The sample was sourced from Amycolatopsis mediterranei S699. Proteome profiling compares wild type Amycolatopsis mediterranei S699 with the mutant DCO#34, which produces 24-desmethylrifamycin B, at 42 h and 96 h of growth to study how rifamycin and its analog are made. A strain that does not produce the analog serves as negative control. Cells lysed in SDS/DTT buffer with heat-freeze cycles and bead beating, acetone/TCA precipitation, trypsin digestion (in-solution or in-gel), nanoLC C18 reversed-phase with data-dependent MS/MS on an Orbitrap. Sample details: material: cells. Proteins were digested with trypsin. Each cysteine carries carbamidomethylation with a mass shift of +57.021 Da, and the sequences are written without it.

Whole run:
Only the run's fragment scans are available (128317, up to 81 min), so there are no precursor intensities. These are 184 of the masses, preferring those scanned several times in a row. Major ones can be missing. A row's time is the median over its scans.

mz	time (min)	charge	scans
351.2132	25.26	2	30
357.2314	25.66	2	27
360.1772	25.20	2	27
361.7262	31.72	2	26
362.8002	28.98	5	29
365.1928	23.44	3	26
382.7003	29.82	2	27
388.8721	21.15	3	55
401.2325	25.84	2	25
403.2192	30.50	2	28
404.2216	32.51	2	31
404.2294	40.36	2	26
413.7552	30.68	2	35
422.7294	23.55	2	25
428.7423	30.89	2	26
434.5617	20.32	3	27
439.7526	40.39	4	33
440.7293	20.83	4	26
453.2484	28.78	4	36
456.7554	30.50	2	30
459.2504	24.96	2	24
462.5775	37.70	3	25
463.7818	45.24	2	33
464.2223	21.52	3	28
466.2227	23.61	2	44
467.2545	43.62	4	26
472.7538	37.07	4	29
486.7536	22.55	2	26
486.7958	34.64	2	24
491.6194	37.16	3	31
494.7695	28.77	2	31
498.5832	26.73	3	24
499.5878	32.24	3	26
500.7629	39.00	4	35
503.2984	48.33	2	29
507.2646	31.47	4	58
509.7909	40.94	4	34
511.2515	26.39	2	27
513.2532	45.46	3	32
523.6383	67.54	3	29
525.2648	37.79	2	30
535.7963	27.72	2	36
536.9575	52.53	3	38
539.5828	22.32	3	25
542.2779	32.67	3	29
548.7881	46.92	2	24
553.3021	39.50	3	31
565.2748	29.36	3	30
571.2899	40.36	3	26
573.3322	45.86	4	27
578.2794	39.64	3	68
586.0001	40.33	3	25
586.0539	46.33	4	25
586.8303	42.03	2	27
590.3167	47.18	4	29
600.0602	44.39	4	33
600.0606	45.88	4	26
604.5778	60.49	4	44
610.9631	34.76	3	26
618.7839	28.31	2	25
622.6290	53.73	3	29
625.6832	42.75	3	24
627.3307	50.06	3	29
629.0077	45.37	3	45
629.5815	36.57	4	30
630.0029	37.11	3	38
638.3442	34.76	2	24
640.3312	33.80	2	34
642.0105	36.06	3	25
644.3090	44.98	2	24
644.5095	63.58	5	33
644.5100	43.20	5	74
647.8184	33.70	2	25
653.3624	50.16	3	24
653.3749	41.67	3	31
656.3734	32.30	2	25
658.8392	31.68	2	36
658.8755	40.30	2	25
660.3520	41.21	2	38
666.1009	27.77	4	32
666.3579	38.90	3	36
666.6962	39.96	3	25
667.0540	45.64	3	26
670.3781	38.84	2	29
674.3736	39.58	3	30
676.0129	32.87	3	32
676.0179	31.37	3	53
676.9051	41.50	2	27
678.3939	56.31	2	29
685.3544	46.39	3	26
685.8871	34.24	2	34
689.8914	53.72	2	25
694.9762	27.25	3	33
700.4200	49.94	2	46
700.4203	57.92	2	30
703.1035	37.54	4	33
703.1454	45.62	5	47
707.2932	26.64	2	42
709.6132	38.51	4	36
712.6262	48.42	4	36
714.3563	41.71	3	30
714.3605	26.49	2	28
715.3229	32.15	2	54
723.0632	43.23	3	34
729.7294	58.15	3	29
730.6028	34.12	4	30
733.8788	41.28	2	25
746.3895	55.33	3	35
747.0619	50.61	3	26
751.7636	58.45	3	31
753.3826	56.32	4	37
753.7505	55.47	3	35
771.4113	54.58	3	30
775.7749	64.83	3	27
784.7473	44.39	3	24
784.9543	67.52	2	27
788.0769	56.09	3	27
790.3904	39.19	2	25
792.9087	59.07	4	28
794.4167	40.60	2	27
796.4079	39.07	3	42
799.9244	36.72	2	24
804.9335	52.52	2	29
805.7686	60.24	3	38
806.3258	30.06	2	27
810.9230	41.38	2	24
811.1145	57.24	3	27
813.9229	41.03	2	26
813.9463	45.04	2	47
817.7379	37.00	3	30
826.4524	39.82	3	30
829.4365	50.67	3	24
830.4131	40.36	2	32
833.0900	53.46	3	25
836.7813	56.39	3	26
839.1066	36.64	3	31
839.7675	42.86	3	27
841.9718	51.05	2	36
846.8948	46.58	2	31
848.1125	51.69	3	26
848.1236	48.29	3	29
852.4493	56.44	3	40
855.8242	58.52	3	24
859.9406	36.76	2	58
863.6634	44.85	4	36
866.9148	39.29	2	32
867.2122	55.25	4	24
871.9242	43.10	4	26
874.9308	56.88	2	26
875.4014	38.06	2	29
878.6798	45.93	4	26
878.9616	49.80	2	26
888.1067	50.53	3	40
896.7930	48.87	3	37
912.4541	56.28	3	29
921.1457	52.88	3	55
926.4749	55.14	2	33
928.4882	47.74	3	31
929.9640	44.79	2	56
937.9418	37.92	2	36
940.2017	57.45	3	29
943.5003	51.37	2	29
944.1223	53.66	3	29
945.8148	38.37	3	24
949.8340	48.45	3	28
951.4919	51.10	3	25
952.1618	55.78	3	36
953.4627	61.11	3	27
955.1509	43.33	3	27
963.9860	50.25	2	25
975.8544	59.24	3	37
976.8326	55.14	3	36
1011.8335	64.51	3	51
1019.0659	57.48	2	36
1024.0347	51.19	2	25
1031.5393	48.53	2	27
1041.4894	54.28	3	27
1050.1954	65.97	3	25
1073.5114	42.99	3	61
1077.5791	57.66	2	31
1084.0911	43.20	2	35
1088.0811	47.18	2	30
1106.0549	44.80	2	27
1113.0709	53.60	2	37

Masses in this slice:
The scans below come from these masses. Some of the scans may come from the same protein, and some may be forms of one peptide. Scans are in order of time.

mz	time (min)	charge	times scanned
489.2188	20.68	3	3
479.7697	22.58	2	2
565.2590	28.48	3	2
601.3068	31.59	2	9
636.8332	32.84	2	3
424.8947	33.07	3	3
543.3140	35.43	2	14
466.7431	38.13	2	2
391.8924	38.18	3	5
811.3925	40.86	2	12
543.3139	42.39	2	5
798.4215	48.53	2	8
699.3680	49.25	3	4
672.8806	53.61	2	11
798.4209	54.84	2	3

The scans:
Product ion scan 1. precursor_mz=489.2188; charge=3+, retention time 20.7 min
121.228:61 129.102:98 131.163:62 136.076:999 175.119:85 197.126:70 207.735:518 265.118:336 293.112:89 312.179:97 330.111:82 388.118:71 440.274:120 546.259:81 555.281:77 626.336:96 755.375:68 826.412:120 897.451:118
What it could be:
- YEEM(ox)AAEADKHR - 99%
Ion assignments: 175.119 = y1 +R; 312.179 = y2 +H; 440.274 = y3 +K; 626.336 = y5 +AD; 755.375 = y6 +E; 826.412 = y7 +A; 897.451 = y8 +A; 293.112 = b2 +YE; 265.118 = a2; 136.076 = imm(Y)

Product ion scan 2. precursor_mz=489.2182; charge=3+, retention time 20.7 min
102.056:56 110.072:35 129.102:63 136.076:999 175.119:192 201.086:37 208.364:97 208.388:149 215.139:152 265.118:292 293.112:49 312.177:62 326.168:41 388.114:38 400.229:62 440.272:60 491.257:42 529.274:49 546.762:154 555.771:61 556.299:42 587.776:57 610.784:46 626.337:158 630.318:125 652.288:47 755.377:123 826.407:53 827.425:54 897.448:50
Same precursor as scan 1 and at about the same time. The peaks in common include scan 1's b2, y1, y2, y3, y5, y6, y7 and y8.
What it could be:
- YEEM(ox)AAEADKHR - 99%
Ion assignments: 175.119 = y1 +R; 312.177 = y2 +H; 440.272 = y3 +K; 626.337 = y5 +AD; 755.377 = y6 +E; 826.407 = y7 +A; 897.448 = y8 +A; 293.112 = b2 +YE; 265.118 = a2; 201.086 = int AE; 102.056 = imm(E); 110.072 = imm(H); 136.076 = imm(Y)

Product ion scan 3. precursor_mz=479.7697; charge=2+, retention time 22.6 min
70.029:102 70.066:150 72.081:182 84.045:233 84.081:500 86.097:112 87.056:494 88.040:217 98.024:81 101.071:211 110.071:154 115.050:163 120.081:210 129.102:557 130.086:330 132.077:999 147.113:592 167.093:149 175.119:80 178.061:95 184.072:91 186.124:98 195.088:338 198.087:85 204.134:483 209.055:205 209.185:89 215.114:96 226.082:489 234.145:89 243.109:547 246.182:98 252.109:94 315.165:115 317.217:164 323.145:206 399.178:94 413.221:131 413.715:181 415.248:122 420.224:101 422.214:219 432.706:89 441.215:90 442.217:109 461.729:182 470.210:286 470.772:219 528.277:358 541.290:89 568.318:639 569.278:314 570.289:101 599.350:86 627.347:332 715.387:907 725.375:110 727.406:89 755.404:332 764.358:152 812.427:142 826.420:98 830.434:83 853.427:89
What it could be:
- ERLEVQGK - 99%
Ion assignments: 147.113 = y1 +K; 204.134 = y2 +G; 415.248 = y7 2+; 528.277 = b4; 627.347 = b5 +V; 755.404 = b6 +Q; 812.427 = b7 +G; 129.102 = y1-H2O; 130.086 = y1-NH3; 186.124 = y2-H2O; 315.165 = y3-NH3; 599.350 = a5; 727.406 = a6; 72.081 = imm(V); 84.045 = imm(E-H2O); 84.081 = imm(K-NH3); 86.097 = imm(L/I); 101.071 = imm(Q)

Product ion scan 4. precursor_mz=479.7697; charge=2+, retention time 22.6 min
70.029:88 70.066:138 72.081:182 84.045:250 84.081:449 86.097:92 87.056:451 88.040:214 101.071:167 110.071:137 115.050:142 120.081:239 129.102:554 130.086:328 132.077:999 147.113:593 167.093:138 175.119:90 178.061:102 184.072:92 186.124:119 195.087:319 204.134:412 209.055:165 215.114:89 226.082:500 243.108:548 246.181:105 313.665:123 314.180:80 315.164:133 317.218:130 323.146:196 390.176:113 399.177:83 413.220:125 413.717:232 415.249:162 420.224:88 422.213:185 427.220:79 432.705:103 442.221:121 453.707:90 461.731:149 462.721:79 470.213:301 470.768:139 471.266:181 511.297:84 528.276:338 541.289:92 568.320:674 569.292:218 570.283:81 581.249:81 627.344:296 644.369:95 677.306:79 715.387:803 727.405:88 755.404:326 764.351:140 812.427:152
The same precursor as scan 3 and at about the same time. Shared peaks include scan 3's b4, b5, b6, b7, y1, y2 and y7 2+.
What it could be:
- ERLEVQGK - 99%
Ion assignments: 147.113 = y1 +K; 204.134 = y2 +G; 415.249 = y7 2+; 528.276 = b4; 627.344 = b5 +V; 314.180 = b5 2+; 755.404 = b6 +Q; 812.427 = b7 +G; 129.102 = y1-H2O; 130.086 = y1-NH3; 186.124 = y2-H2O; 315.164 = y3-NH3; 727.405 = a6; 470.768 = precursor-H2O 2+; 72.081 = imm(V); 84.045 = imm(E-H2O); 84.081 = imm(K-NH3); 86.097 = imm(L/I); 101.071 = imm(Q)
Likely co-fragmented peptide: NQFGGHAVK, charge 2, m/z 479.25; its peaks: 243.108 = b2; 246.181 = y2; 317.218 = y3; 390.176 = b3; 511.297 = y5; 568.320 = y6; 715.387 = y7

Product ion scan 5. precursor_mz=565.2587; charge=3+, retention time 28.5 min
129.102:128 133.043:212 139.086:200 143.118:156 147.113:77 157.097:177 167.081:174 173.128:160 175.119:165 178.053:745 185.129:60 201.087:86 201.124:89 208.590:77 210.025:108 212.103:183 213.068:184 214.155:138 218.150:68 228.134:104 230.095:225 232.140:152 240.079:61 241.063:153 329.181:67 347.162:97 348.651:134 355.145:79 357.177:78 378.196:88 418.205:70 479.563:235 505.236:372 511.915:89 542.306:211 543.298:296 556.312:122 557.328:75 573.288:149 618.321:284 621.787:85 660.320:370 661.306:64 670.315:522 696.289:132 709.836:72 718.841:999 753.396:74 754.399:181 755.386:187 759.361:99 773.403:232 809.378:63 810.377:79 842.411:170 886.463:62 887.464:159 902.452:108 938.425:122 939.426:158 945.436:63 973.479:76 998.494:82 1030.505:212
What it could be:
- CPPPDEGVSHLSGGER - 99%
Ion assignments: 175.119 = y1 +R; 418.205 = y4 +GGE; 505.236 = y5 +S; 618.321 = y6 +L; 755.386 = y7 +H; 378.196 = y7 2+; 842.411 = y8 +S; 998.494 = y10 +GV; 621.787 = y12 2+ +DE; 670.315 = y13 2+ +P; 718.841 = y14 2+ +P; 479.563 = y14 3+; 511.915 = y15 3+ +P; 355.145 = b3 +CPP; 661.306 = y13-H2O 2+; 709.836 = y14-H2O 2+; 240.079 = b2-H2O; 133.043 = a1; 230.095 = a2
Likely co-fragmented peptide: VGAEISPEEAK, charge 2, m/z 565.29; its peaks: 147.113 = y1; 157.097 = b2; 218.150 = y2; 228.134 = b3; 357.177 = b4; 573.288 = y5; 660.320 = y6; 773.403 = y7; 902.452 = y8; 973.479 = y9; 1030.505 = y10

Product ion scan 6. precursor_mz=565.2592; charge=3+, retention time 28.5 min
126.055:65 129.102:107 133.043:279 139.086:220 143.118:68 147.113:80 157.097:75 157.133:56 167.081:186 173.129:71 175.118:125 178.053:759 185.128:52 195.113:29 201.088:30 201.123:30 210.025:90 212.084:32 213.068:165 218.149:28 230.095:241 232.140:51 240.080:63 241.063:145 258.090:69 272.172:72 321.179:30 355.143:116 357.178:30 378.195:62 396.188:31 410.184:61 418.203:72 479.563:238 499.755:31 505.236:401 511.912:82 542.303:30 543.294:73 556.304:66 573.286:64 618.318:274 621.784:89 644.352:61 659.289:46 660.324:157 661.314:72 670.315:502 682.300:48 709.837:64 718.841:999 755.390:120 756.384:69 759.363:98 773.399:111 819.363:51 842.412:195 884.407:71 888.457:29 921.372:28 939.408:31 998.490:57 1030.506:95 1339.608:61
The same precursor as scan 5 and at about the same time. The peaks in common include that scan's y7 2+, y8, y10, y12 2+, y13 2+, y14 2+, y14 3+ and y15 3+.
What it could be:
- CPPPDEGVSHLSGGER - 99%
Ion assignments: 175.118 = y1 +R; 418.203 = y4 +GGE; 505.236 = y5 +S; 618.318 = y6 +L; 378.195 = y7 2+ +H; 842.412 = y8 +S; 998.490 = y10 +GV; 499.755 = y10 2+; 621.784 = y12 2+ +DE; 1339.608 = y13 +P; 670.315 = y13 2+; 718.841 = y14 2+ +P; 479.563 = y14 3+; 511.912 = y15 3+ +P; 258.090 = b2 +CP; 355.143 = b3 +P; 661.314 = y13-H2O 2+; 709.837 = y14-H2O 2+; 240.080 = b2-H2O; 921.372 = b9-H2O; 133.043 = a1; 230.095 = a2; 173.129 = int LS-CO; 195.113 = int PP; 201.123 = int LS
Likely co-fragmented peptide: VGAEISPEEAK, charge 2, m/z 565.29; its peaks: 147.113 = y1; 157.097 = b2; 218.149 = y2; 357.178 = b4; 573.286 = y5; 660.324 = y6; 773.399 = y7; 1030.506 = y10

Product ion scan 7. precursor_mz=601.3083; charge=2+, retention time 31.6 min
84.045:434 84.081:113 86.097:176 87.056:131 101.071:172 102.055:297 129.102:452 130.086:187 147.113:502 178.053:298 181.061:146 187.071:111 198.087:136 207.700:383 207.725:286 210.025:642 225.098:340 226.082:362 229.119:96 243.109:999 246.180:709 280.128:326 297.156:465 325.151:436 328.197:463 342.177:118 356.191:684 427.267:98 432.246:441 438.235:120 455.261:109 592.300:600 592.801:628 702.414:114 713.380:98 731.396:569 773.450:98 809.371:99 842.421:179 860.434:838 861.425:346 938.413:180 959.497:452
What it could be:
- QNVEEGLGEVK - 99%
Ion assignments: 147.113 = y1 +K; 246.180 = y2 +V; 432.246 = y4 +GE; 731.396 = y7 +EGL; 860.434 = y8 +E; 959.497 = y9 +V; 243.109 = b2 +QN; 342.177 = b3 +V; 129.102 = y1-H2O; 130.086 = y1-NH3; 713.380 = y7-H2O; 842.421 = y8-H2O; 225.098 = b2-H2O; 226.082 = b2-NH3; 325.151 = b3-NH3; 809.371 = b8-H2O; 938.413 = b9-H2O; 101.071 = a1; 592.300 = precursor-H2O 2+; 592.801 = precursor-NH3 2+; 187.071 = int EG; 229.119 = int VE; 84.045 = imm(E-H2O); 84.081 = imm(K-NH3); 86.097 = imm(L/I); 87.056 = imm(N); 102.055 = imm(E)

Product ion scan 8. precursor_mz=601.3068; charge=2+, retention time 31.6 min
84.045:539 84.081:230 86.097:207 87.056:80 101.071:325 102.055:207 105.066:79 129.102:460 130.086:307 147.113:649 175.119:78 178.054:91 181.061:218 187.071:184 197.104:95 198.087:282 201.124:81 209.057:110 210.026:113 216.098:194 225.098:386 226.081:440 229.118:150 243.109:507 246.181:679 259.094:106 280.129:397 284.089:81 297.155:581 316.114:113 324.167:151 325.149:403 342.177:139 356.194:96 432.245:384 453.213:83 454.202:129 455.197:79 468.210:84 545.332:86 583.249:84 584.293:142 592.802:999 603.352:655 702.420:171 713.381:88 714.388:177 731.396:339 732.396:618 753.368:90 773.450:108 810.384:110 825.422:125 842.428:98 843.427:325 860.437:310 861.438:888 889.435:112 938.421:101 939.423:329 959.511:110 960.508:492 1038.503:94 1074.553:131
The same precursor as scan 7 and at about the same time. The peaks in common include scan 7's b2, b3, y1, y2, y4, y7, y8 and y9.
What it could be:
- QNVEEGLGEVK - 99%
Ion assignments: 147.113 = y1 +K; 246.181 = y2 +V; 432.245 = y4 +GE; 545.332 = y5 +L; 731.396 = y7 +EG; 860.437 = y8 +E; 959.511 = y9 +V; 243.109 = b2 +QN; 342.177 = b3 +V; 129.102 = y1-H2O; 130.086 = y1-NH3; 713.381 = y7-H2O; 842.428 = y8-H2O; 225.098 = b2-H2O; 226.081 = b2-NH3; 324.167 = b3-H2O; 325.149 = b3-NH3; 453.213 = b4-H2O; 938.421 = b9-H2O; 101.071 = a1; 187.071 = int EG; 201.124 = int VE-CO; 229.118 = int VE; 259.094 = int EE; 316.114 = int EEG; 84.045 = imm(E-H2O); 84.081 = imm(K-NH3); 86.097 = imm(L/I); 87.056 = imm(N); 102.055 = imm(E)

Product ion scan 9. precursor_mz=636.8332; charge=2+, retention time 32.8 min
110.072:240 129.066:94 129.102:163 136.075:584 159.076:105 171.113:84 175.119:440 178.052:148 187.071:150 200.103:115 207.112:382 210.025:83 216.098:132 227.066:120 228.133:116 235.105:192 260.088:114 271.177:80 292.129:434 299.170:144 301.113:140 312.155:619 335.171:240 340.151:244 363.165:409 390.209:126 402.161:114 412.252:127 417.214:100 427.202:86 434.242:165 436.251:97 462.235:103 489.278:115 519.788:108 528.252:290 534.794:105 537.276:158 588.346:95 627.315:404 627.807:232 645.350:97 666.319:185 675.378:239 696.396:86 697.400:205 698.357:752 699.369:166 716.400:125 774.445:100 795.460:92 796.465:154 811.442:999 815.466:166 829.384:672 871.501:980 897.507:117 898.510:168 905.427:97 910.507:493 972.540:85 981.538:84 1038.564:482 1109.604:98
What it could be:
- YAGAVLAVTHDR - 90%
Ion assignments: 175.119 = y1 +R; 427.202 = y3 +HD; 528.252 = y4 +T; 627.315 = y5 +V; 698.357 = y6 +A; 811.442 = y7 +L; 910.507 = y8 +V; 981.538 = y9 +A; 1038.564 = y10 +G; 519.788 = y10 2+; 1109.604 = y11 +A; 235.105 = b2 +YA; 292.129 = b3 +G; 363.165 = b4 +A; 462.235 = b5 +V; 207.112 = a2; 335.171 = a4; 434.242 = a5; 129.066 = int AG; 171.113 = int AV; 200.103 = int AGA; 228.133 = int GAV; 299.170 = int AGAV; 110.072 = imm(H); 136.075 = imm(Y)

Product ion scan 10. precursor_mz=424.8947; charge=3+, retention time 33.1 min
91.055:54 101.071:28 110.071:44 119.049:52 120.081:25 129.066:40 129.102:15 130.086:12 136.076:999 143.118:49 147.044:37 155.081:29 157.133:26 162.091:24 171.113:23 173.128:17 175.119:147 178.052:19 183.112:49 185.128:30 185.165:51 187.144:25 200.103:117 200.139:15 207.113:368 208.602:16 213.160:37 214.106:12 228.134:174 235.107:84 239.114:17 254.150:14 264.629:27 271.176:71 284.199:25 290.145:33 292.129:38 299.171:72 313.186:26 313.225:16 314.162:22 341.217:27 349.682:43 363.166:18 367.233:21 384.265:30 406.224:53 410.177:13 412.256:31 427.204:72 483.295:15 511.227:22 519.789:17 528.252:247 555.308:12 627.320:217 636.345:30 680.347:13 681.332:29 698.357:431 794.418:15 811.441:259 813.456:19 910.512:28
The same neutral mass as scan 9, at another charge and at about the same time. Shared peaks include scan 9's y1, y3, y4, y5, y6, y7, y8 and y10 2+.
What it could be:
- YAGAVLAVTHDR - 99%
Ion assignments: 175.119 = y1 +R; 290.145 = y2 +D; 427.204 = y3 +H; 214.106 = y3 2+; 528.252 = y4 +T; 264.629 = y4 2+; 627.320 = y5 +V; 314.162 = y5 2+; 698.357 = y6 +A; 349.682 = y6 2+; 811.441 = y7 +L; 406.224 = y7 2+; 910.512 = y8 +V; 519.789 = y10 2+ +GA; 555.308 = y11 2+ +A; 235.107 = b2 +YA; 292.129 = b3 +G; 363.166 = b4 +A; 410.177 = y3-NH3; 511.227 = y4-NH3; 680.347 = y6-H2O; 681.332 = y6-NH3; 794.418 = y7-NH3; 207.113 = a2; 101.071 = int AG-CO; 129.066 = int AG; 143.118 = int AV-CO; 157.133 = int LA-CO; 171.113 = int AV; 185.128 = int LA; 185.165 = int VL-CO; 200.103 = int AGA; 213.160 = int VL; 228.134 = int GAV; 239.114 = int TH; 284.199 = int AVL; 299.171 = int AGAV; 341.217 = int GAVL; 110.071 = imm(H); 136.076 = imm(Y)

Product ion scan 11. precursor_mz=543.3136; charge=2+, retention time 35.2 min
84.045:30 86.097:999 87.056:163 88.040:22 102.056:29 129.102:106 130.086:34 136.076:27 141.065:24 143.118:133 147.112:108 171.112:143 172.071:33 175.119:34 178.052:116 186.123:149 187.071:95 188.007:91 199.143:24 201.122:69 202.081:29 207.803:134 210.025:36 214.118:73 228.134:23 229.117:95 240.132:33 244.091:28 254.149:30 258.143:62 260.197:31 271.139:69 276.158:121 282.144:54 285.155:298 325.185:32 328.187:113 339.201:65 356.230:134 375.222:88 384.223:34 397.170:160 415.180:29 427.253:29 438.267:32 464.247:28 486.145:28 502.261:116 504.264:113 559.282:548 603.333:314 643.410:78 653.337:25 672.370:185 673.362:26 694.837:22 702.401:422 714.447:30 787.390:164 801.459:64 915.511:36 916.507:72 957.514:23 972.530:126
What it could be:
- LGNVVVEVEK - 99%
Ion assignments: 147.112 = y1 +K; 375.222 = y3 +VE; 504.264 = y4 +E; 603.333 = y5 +V; 702.401 = y6 +V; 915.511 = y8 +NV; 972.530 = y9 +G; 171.112 = b2 +LG; 285.155 = b3 +N; 384.223 = b4 +V; 129.102 = y1-H2O; 130.086 = y1-NH3; 258.143 = y2-H2O; 143.118 = a2; 356.230 = a4; 172.071 = int GN; 186.123 = int NV-CO; 199.143 = int VV; 201.122 = int VE-CO; 214.118 = int NV; 229.117 = int VE; 271.139 = int GNV; 328.187 = int VVE; 427.253 = int VVVE; 84.045 = imm(E-H2O); 86.097 = imm(L/I); 87.056 = imm(N); 102.056 = imm(E)
Likely co-fragmented peptide: EGLDIGPETR, charge 2, m/z 543.77; its peaks: 175.119 = y1; 187.071 = b2; 415.180 = b4; 502.261 = y4; 559.282 = y5; 787.390 = y7

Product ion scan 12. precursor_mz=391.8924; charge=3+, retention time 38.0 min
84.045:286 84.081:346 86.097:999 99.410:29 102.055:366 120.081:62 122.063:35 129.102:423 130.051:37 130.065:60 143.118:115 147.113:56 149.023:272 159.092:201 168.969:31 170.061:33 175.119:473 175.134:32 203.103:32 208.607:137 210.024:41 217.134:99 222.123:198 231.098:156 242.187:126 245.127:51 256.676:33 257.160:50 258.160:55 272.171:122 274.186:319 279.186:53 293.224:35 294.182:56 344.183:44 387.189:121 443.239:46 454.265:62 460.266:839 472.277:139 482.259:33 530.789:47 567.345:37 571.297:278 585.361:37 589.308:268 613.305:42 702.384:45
What it could be:
- LKTELEWVR - 99%
Ion assignments: 175.119 = y1 +R; 274.186 = y2 +V; 460.266 = y3 +W; 589.308 = y4 +E; 702.384 = y5 +L; 530.789 = y8 2+ +KTE; 242.187 = b2 +LK; 472.277 = b4 +TE; 585.361 = b5 +L; 257.160 = y2-NH3; 443.239 = y3-NH3; 222.123 = y3-NH3 2+; 571.297 = y4-H2O; 454.265 = b4-H2O; 567.345 = b5-H2O; 203.103 = int TE-CO; 231.098 = int TE; 344.183 = int TEL; 84.045 = imm(E-H2O); 84.081 = imm(K-NH3); 86.097 = imm(L/I); 102.055 = imm(E); 159.092 = imm(W)

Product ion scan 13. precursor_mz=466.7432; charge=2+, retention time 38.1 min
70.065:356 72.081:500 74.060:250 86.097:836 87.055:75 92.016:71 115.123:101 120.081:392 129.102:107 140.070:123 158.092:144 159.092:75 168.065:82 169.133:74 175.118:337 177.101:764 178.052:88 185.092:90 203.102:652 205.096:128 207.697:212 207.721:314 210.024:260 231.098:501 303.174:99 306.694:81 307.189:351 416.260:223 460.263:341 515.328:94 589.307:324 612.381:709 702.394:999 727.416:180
Compared with scan 12, this peptide measures about 241.18 Da lighter. Shared peaks include scan 12's y1, y3, y4 and y5. Moved by the same mass: that scan's b4 to 231.098 (b2 here).
What it could be:
- TELEWVR - 65%
Ion assignments: 175.118 = y1 +R; 460.263 = y3 +WV; 589.307 = y4 +E; 702.394 = y5 +L; 231.098 = b2 +TE; 158.092 = y1-NH3; 74.060 = a1; 203.102 = a2; 72.081 = imm(V); 86.097 = imm(L/I); 159.092 = imm(W)

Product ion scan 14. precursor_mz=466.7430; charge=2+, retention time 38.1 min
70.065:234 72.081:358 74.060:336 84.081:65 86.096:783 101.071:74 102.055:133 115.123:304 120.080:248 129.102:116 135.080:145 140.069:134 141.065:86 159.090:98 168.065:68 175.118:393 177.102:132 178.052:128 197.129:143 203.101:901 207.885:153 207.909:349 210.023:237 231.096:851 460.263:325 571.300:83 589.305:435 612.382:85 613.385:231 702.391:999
Compared with scan 12, this peptide measures about 241.18 Da lighter. Recurring here: that scan's y1, y3, y4 and y5. Moved by the same mass: scan 12's b4 to 231.096 (b2 here).
What it could be:
- TELEWVR - 70%
Ion assignments: 175.118 = y1 +R; 460.263 = y3 +WV; 589.305 = y4 +E; 702.391 = y5 +L; 231.096 = b2 +TE; 571.300 = y4-H2O; 74.060 = a1; 203.101 = a2; 72.081 = imm(V); 86.096 = imm(L/I); 102.055 = imm(E); 159.090 = imm(W)

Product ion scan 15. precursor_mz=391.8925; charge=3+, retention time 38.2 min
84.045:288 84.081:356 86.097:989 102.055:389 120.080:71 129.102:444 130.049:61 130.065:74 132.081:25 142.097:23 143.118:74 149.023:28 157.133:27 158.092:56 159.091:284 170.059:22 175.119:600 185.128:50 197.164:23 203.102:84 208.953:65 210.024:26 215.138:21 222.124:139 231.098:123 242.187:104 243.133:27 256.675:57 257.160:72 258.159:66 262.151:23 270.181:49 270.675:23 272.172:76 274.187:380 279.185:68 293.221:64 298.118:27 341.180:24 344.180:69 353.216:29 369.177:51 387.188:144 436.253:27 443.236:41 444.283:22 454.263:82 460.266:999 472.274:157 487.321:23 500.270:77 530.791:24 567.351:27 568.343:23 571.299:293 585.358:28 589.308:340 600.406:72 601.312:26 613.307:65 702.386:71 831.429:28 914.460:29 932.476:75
Same precursor as scan 12 and at about the same time. Shared peaks include scan 12's b4, b5, y1, y2, y3, y4, y5 and y8 2+.
What it could be:
- LKTELEWVR - 99%
Ion assignments: 175.119 = y1 +R; 274.187 = y2 +V; 460.266 = y3 +W; 589.308 = y4 +E; 702.386 = y5 +L; 831.429 = y6 +E; 932.476 = y7 +T; 530.791 = y8 2+ +K; 242.187 = b2 +LK; 472.274 = b4 +TE; 585.358 = b5 +L; 500.270 = b8 2+ +EWV; 158.092 = y1-NH3; 257.160 = y2-NH3; 443.236 = y3-NH3; 222.124 = y3-NH3 2+; 571.299 = y4-H2O; 914.460 = y7-H2O; 454.263 = b4-H2O; 567.351 = b5-H2O; 444.283 = a4; 203.102 = int TE-CO; 215.138 = int EL-CO; 231.098 = int TE; 243.133 = int EL; 344.180 = int TEL; 84.045 = imm(E-H2O); 84.081 = imm(K-NH3); 86.097 = imm(L/I); 102.055 = imm(E); 159.091 = imm(W)

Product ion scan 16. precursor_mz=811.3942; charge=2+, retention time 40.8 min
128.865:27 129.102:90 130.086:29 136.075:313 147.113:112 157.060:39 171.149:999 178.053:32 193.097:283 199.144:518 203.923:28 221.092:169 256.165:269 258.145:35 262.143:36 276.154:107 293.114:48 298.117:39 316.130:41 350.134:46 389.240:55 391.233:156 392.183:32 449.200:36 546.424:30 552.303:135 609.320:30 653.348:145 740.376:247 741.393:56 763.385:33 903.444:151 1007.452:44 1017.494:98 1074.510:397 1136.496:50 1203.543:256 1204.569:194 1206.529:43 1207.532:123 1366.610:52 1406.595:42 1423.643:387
What it could be:
- VVGYEGNYSTYLEK - 99%
Ion assignments: 147.113 = y1 +K; 276.154 = y2 +E; 389.240 = y3 +L; 552.303 = y4 +Y; 653.348 = y5 +T; 740.376 = y6 +S; 903.444 = y7 +Y; 1017.494 = y8 +N; 1074.510 = y9 +G; 1203.543 = y10 +E; 1366.610 = y11 +Y; 1423.643 = y12 +G; 199.144 = b2 +VV; 256.165 = b3 +G; 129.102 = y1-H2O; 130.086 = y1-NH3; 258.145 = y2-H2O; 1406.595 = y12-NH3; 171.149 = a2; 193.097 = int GY-CO; 221.092 = int GY; 293.114 = int YE; 350.134 = int GYE; 449.200 = int VGYE; 136.075 = imm(Y)

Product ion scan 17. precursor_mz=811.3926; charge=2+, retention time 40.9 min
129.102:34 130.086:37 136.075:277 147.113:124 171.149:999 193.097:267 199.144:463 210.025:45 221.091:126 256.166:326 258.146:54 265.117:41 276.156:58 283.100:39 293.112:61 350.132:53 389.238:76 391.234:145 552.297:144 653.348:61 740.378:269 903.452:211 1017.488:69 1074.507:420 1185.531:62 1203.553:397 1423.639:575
Same precursor as scan 16 and at about the same time. The peaks in common include scan 16's y4, y5, y6, y7, y8, y9, y10 and y12.
What it could be:
- VVGYEGNYSTYLEK - 99%
Ion assignments: 147.113 = y1 +K; 276.156 = y2 +E; 389.238 = y3 +L; 552.297 = y4 +Y; 653.348 = y5 +T; 740.378 = y6 +S; 903.452 = y7 +Y; 1017.488 = y8 +N; 1074.507 = y9 +G; 1203.553 = y10 +E; 1423.639 = y12 +GY; 199.144 = b2 +VV; 256.166 = b3 +G; 129.102 = y1-H2O; 130.086 = y1-NH3; 258.146 = y2-H2O; 1185.531 = y10-H2O; 171.149 = a2; 193.097 = int GY-CO; 221.091 = int GY; 265.117 = int TY; 293.112 = int YE; 350.132 = int GYE; 136.075 = imm(Y)

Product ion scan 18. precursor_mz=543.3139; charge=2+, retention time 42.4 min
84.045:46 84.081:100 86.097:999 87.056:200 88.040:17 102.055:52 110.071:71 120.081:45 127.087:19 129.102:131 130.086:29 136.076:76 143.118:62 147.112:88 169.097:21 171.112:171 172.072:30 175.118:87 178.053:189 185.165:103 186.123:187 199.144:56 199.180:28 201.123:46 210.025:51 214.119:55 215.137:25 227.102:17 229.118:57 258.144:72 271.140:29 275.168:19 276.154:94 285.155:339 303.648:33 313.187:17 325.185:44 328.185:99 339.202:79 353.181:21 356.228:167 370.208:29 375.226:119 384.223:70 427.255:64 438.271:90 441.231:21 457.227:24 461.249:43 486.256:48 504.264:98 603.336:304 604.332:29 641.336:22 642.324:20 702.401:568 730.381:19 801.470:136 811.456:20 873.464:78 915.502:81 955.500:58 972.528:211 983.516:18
The same precursor as scan 11, but 7 min later. Recurring here: scan 11's b3, b4, y1, y3, y4, y5, y6 and y9.
What it could be:
- LGNVVVEVEK - 99%
Ion assignments: 147.112 = y1 +K; 276.154 = y2 +E; 375.226 = y3 +V; 504.264 = y4 +E; 603.336 = y5 +V; 702.401 = y6 +V; 801.470 = y7 +V; 972.528 = y9 +GN; 171.112 = b2 +LG; 285.155 = b3 +N; 384.223 = b4 +V; 129.102 = y1-H2O; 130.086 = y1-NH3; 258.144 = y2-H2O; 486.256 = y4-H2O; 955.500 = y9-NH3; 143.118 = a2; 356.228 = a4; 172.072 = int GN; 186.123 = int NV-CO; 199.144 = int VV; 201.123 = int VE-CO; 214.119 = int NV; 229.118 = int VE; 271.140 = int GNV; 313.187 = int NVV; 328.185 = int VVE; 370.208 = int GNVV; 427.255 = int VVVE; 457.227 = int VEVE; 84.045 = imm(E-H2O); 84.081 = imm(K-NH3); 86.097 = imm(L/I); 87.056 = imm(N); 102.055 = imm(E)

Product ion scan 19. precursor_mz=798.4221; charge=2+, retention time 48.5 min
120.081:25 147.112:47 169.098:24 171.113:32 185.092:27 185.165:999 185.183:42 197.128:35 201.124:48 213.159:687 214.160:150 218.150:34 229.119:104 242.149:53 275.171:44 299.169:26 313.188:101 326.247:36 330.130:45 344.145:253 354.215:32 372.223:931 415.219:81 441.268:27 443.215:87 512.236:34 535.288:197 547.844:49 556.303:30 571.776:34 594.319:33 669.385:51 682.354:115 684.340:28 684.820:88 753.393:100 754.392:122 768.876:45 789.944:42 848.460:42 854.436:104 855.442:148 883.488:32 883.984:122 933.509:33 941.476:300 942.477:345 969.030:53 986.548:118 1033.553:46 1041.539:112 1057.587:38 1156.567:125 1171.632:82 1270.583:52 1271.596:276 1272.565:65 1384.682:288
What it could be:
- VILDDVSTAFYPGAK - 99%
Ion assignments: 147.112 = y1 +K; 218.150 = y2 +A; 275.171 = y3 +G; 372.223 = y4 +P; 535.288 = y5 +Y; 682.354 = y6 +F; 753.393 = y7 +A; 854.436 = y8 +T; 941.476 = y9 +S; 1270.583 = y12 +DDV; 213.159 = b2 +VI; 326.247 = b3 +L; 441.268 = b4 +D; 556.303 = b5 +D; 201.124 = y2-NH3; 354.215 = y4-H2O; 185.165 = a2; 229.119 = int LD; 330.130 = int DDV; 344.145 = int LDD; 443.215 = int LDDV; 120.081 = imm(F); 942.477 = y9 isotope
Likely co-fragmented peptide: QIAINAGLEGGVVVEK, charge 2, m/z 798.95; its peaks: 242.149 = b2; 313.188 = b3; 986.548 = y10; 1057.587 = y11; 1171.632 = y12

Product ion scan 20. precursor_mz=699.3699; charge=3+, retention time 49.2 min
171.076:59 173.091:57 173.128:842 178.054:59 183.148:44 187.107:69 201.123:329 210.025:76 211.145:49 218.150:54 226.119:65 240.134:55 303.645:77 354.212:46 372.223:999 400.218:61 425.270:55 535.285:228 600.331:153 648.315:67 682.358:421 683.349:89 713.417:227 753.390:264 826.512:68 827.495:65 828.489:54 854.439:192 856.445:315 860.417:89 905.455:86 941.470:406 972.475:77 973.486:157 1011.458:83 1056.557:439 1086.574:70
Relative to scan 19, the neutral mass is about 500.26 Da heavier. Shared peaks include scan 19's y2, y4, y5, y6, y7, y8 and y9. Moved by the same mass: that scan's b2 to 713.417 (b7 here), b5 to 1056.557 (b10 here).
What it could be:
- TVGDKVILDDVSTAFYPGAK - 99%
Ion assignments: 218.150 = y2 +AK; 372.223 = y4 +PG; 535.285 = y5 +Y; 682.358 = y6 +F; 753.390 = y7 +A; 854.439 = y8 +T; 941.470 = y9 +S; 201.123 = b2 +TV; 600.331 = b6; 713.417 = b7 +I; 1056.557 = b10 +LDD; 354.212 = y4-H2O; 240.134 = b3-H2O; 173.128 = a2; 173.091 = int TA; 187.107 = int VS; 226.119 = int PGA; 400.218 = int VGDK

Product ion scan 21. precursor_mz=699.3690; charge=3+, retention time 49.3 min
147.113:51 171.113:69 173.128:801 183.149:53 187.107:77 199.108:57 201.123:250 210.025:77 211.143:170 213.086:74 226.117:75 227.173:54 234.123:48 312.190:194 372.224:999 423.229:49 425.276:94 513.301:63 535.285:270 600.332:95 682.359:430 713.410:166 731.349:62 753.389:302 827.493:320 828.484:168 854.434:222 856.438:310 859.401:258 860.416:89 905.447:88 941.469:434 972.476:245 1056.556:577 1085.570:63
The same precursor as scan 20 and at about the same time. Shared peaks include scan 20's b7, b10, y4, y5, y6, y7, y8 and y9.
What it could be:
- TVGDKVILDDVSTAFYPGAK - 99%
Ion assignments: 147.113 = y1 +K; 372.224 = y4 +PGA; 535.285 = y5 +Y; 682.359 = y6 +F; 753.389 = y7 +A; 854.434 = y8 +T; 941.469 = y9 +S; 201.123 = b2 +TV; 600.332 = b6; 713.410 = b7 +I; 1056.556 = b10 +LDD; 173.128 = a2; 187.107 = int VS; 226.117 = int PGA; 227.173 = int IL

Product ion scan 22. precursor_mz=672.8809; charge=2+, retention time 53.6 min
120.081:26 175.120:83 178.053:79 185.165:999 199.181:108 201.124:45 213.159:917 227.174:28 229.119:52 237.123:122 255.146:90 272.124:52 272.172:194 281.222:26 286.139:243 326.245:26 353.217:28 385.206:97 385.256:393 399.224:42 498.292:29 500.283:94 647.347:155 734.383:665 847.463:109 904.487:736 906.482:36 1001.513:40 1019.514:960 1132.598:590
What it could be:
- VLIDGLSFDLPR - 99%
Ion assignments: 175.120 = y1 +R; 272.172 = y2 +P; 385.256 = y3 +L; 500.283 = y4 +D; 647.347 = y5 +F; 734.383 = y6 +S; 847.463 = y7 +L; 904.487 = y8 +G; 1019.514 = y9 +D; 1132.598 = y10 +I; 213.159 = b2 +VL; 326.245 = b3 +I; 498.292 = b5 +DG; 255.146 = y2-NH3; 1001.513 = y9-H2O; 185.165 = a2; 199.181 = int LI-CO; 201.124 = int LS; 227.174 = int LI; 229.119 = int ID; 286.139 = int IDG; 399.224 = int LIDG; 120.081 = imm(F)

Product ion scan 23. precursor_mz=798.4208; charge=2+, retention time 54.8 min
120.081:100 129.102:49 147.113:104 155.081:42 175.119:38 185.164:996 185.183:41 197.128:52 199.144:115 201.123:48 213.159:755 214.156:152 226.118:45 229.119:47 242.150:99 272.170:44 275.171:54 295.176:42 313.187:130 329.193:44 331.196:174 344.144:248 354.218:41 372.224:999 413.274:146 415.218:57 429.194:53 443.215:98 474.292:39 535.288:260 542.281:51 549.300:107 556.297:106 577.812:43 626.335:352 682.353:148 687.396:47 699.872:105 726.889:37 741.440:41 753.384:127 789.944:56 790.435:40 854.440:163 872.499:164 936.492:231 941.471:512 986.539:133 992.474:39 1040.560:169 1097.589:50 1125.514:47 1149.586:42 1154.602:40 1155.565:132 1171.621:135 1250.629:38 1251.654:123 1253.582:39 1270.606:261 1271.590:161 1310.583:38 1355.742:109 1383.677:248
The same precursor as scan 19, but 6 min later. Shared peaks include that scan's b5, y1, y3, y4, y5, y6, y8 and y9.
What it could be:
- VILDDVSTAFYPGAK - 99%
Ion assignments: 147.113 = y1 +K; 275.171 = y3 +GA; 372.224 = y4 +P; 535.288 = y5 +Y; 682.353 = y6 +F; 854.440 = y8 +TA; 941.471 = y9 +S; 1155.565 = y11 +DV; 1383.677 = y13 +LD; 213.159 = b2 +VI; 556.297 = b5 +LDD; 129.102 = y1-H2O; 201.123 = y2-NH3; 185.164 = a2; 155.081 = int PG; 226.118 = int PGA; 229.119 = int LD; 344.144 = int LDD; 443.215 = int LDDV; 120.081 = imm(F)

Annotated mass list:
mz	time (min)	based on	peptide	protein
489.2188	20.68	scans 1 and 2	YEEM(ox)AAEADKHR	ettA
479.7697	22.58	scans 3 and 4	ERLEVQGK	ettA
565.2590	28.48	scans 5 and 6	CPPPDEGVSHLSGGER	ettA
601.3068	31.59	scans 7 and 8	QNVEEGLGEVK	ettA
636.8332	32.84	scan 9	YAGAVLAVTHDR	ettA
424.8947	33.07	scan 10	YAGAVLAVTHDR	ettA
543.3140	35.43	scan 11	LGNVVVEVEK	ettA
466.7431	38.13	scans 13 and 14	TELEWVR (uncertain)	ettA, if the peptide is right
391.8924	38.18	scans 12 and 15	LKTELEWVR	ettA
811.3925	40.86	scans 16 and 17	VVGYEGNYSTYLEK	ettA
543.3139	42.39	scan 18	LGNVVVEVEK	ettA
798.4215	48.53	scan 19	VILDDVSTAFYPGAK	ettA
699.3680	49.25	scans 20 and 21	TVGDKVILDDVSTAFYPGAK	ettA
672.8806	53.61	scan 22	VLIDGLSFDLPR	ettA
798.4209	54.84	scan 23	VILDDVSTAFYPGAK	ettA

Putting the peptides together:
- Scans 1, 2, 3, 4, 5, 6, 7, 8, 9, 10, 11, 12, 15, 16, 17, 18, 19, 20, 21, 22 and 23: 11 peptides of Energy-dependent translational throttle protein EttA (ettA, A0A9R0P399). These scans cover residues 14-33, 87-97, 150-165, 205-216, 234-247, 250-257, 266-274, 291-302, 317-326 and 335-346 of its 558 residues. Scans 13 and 14 may belong here too.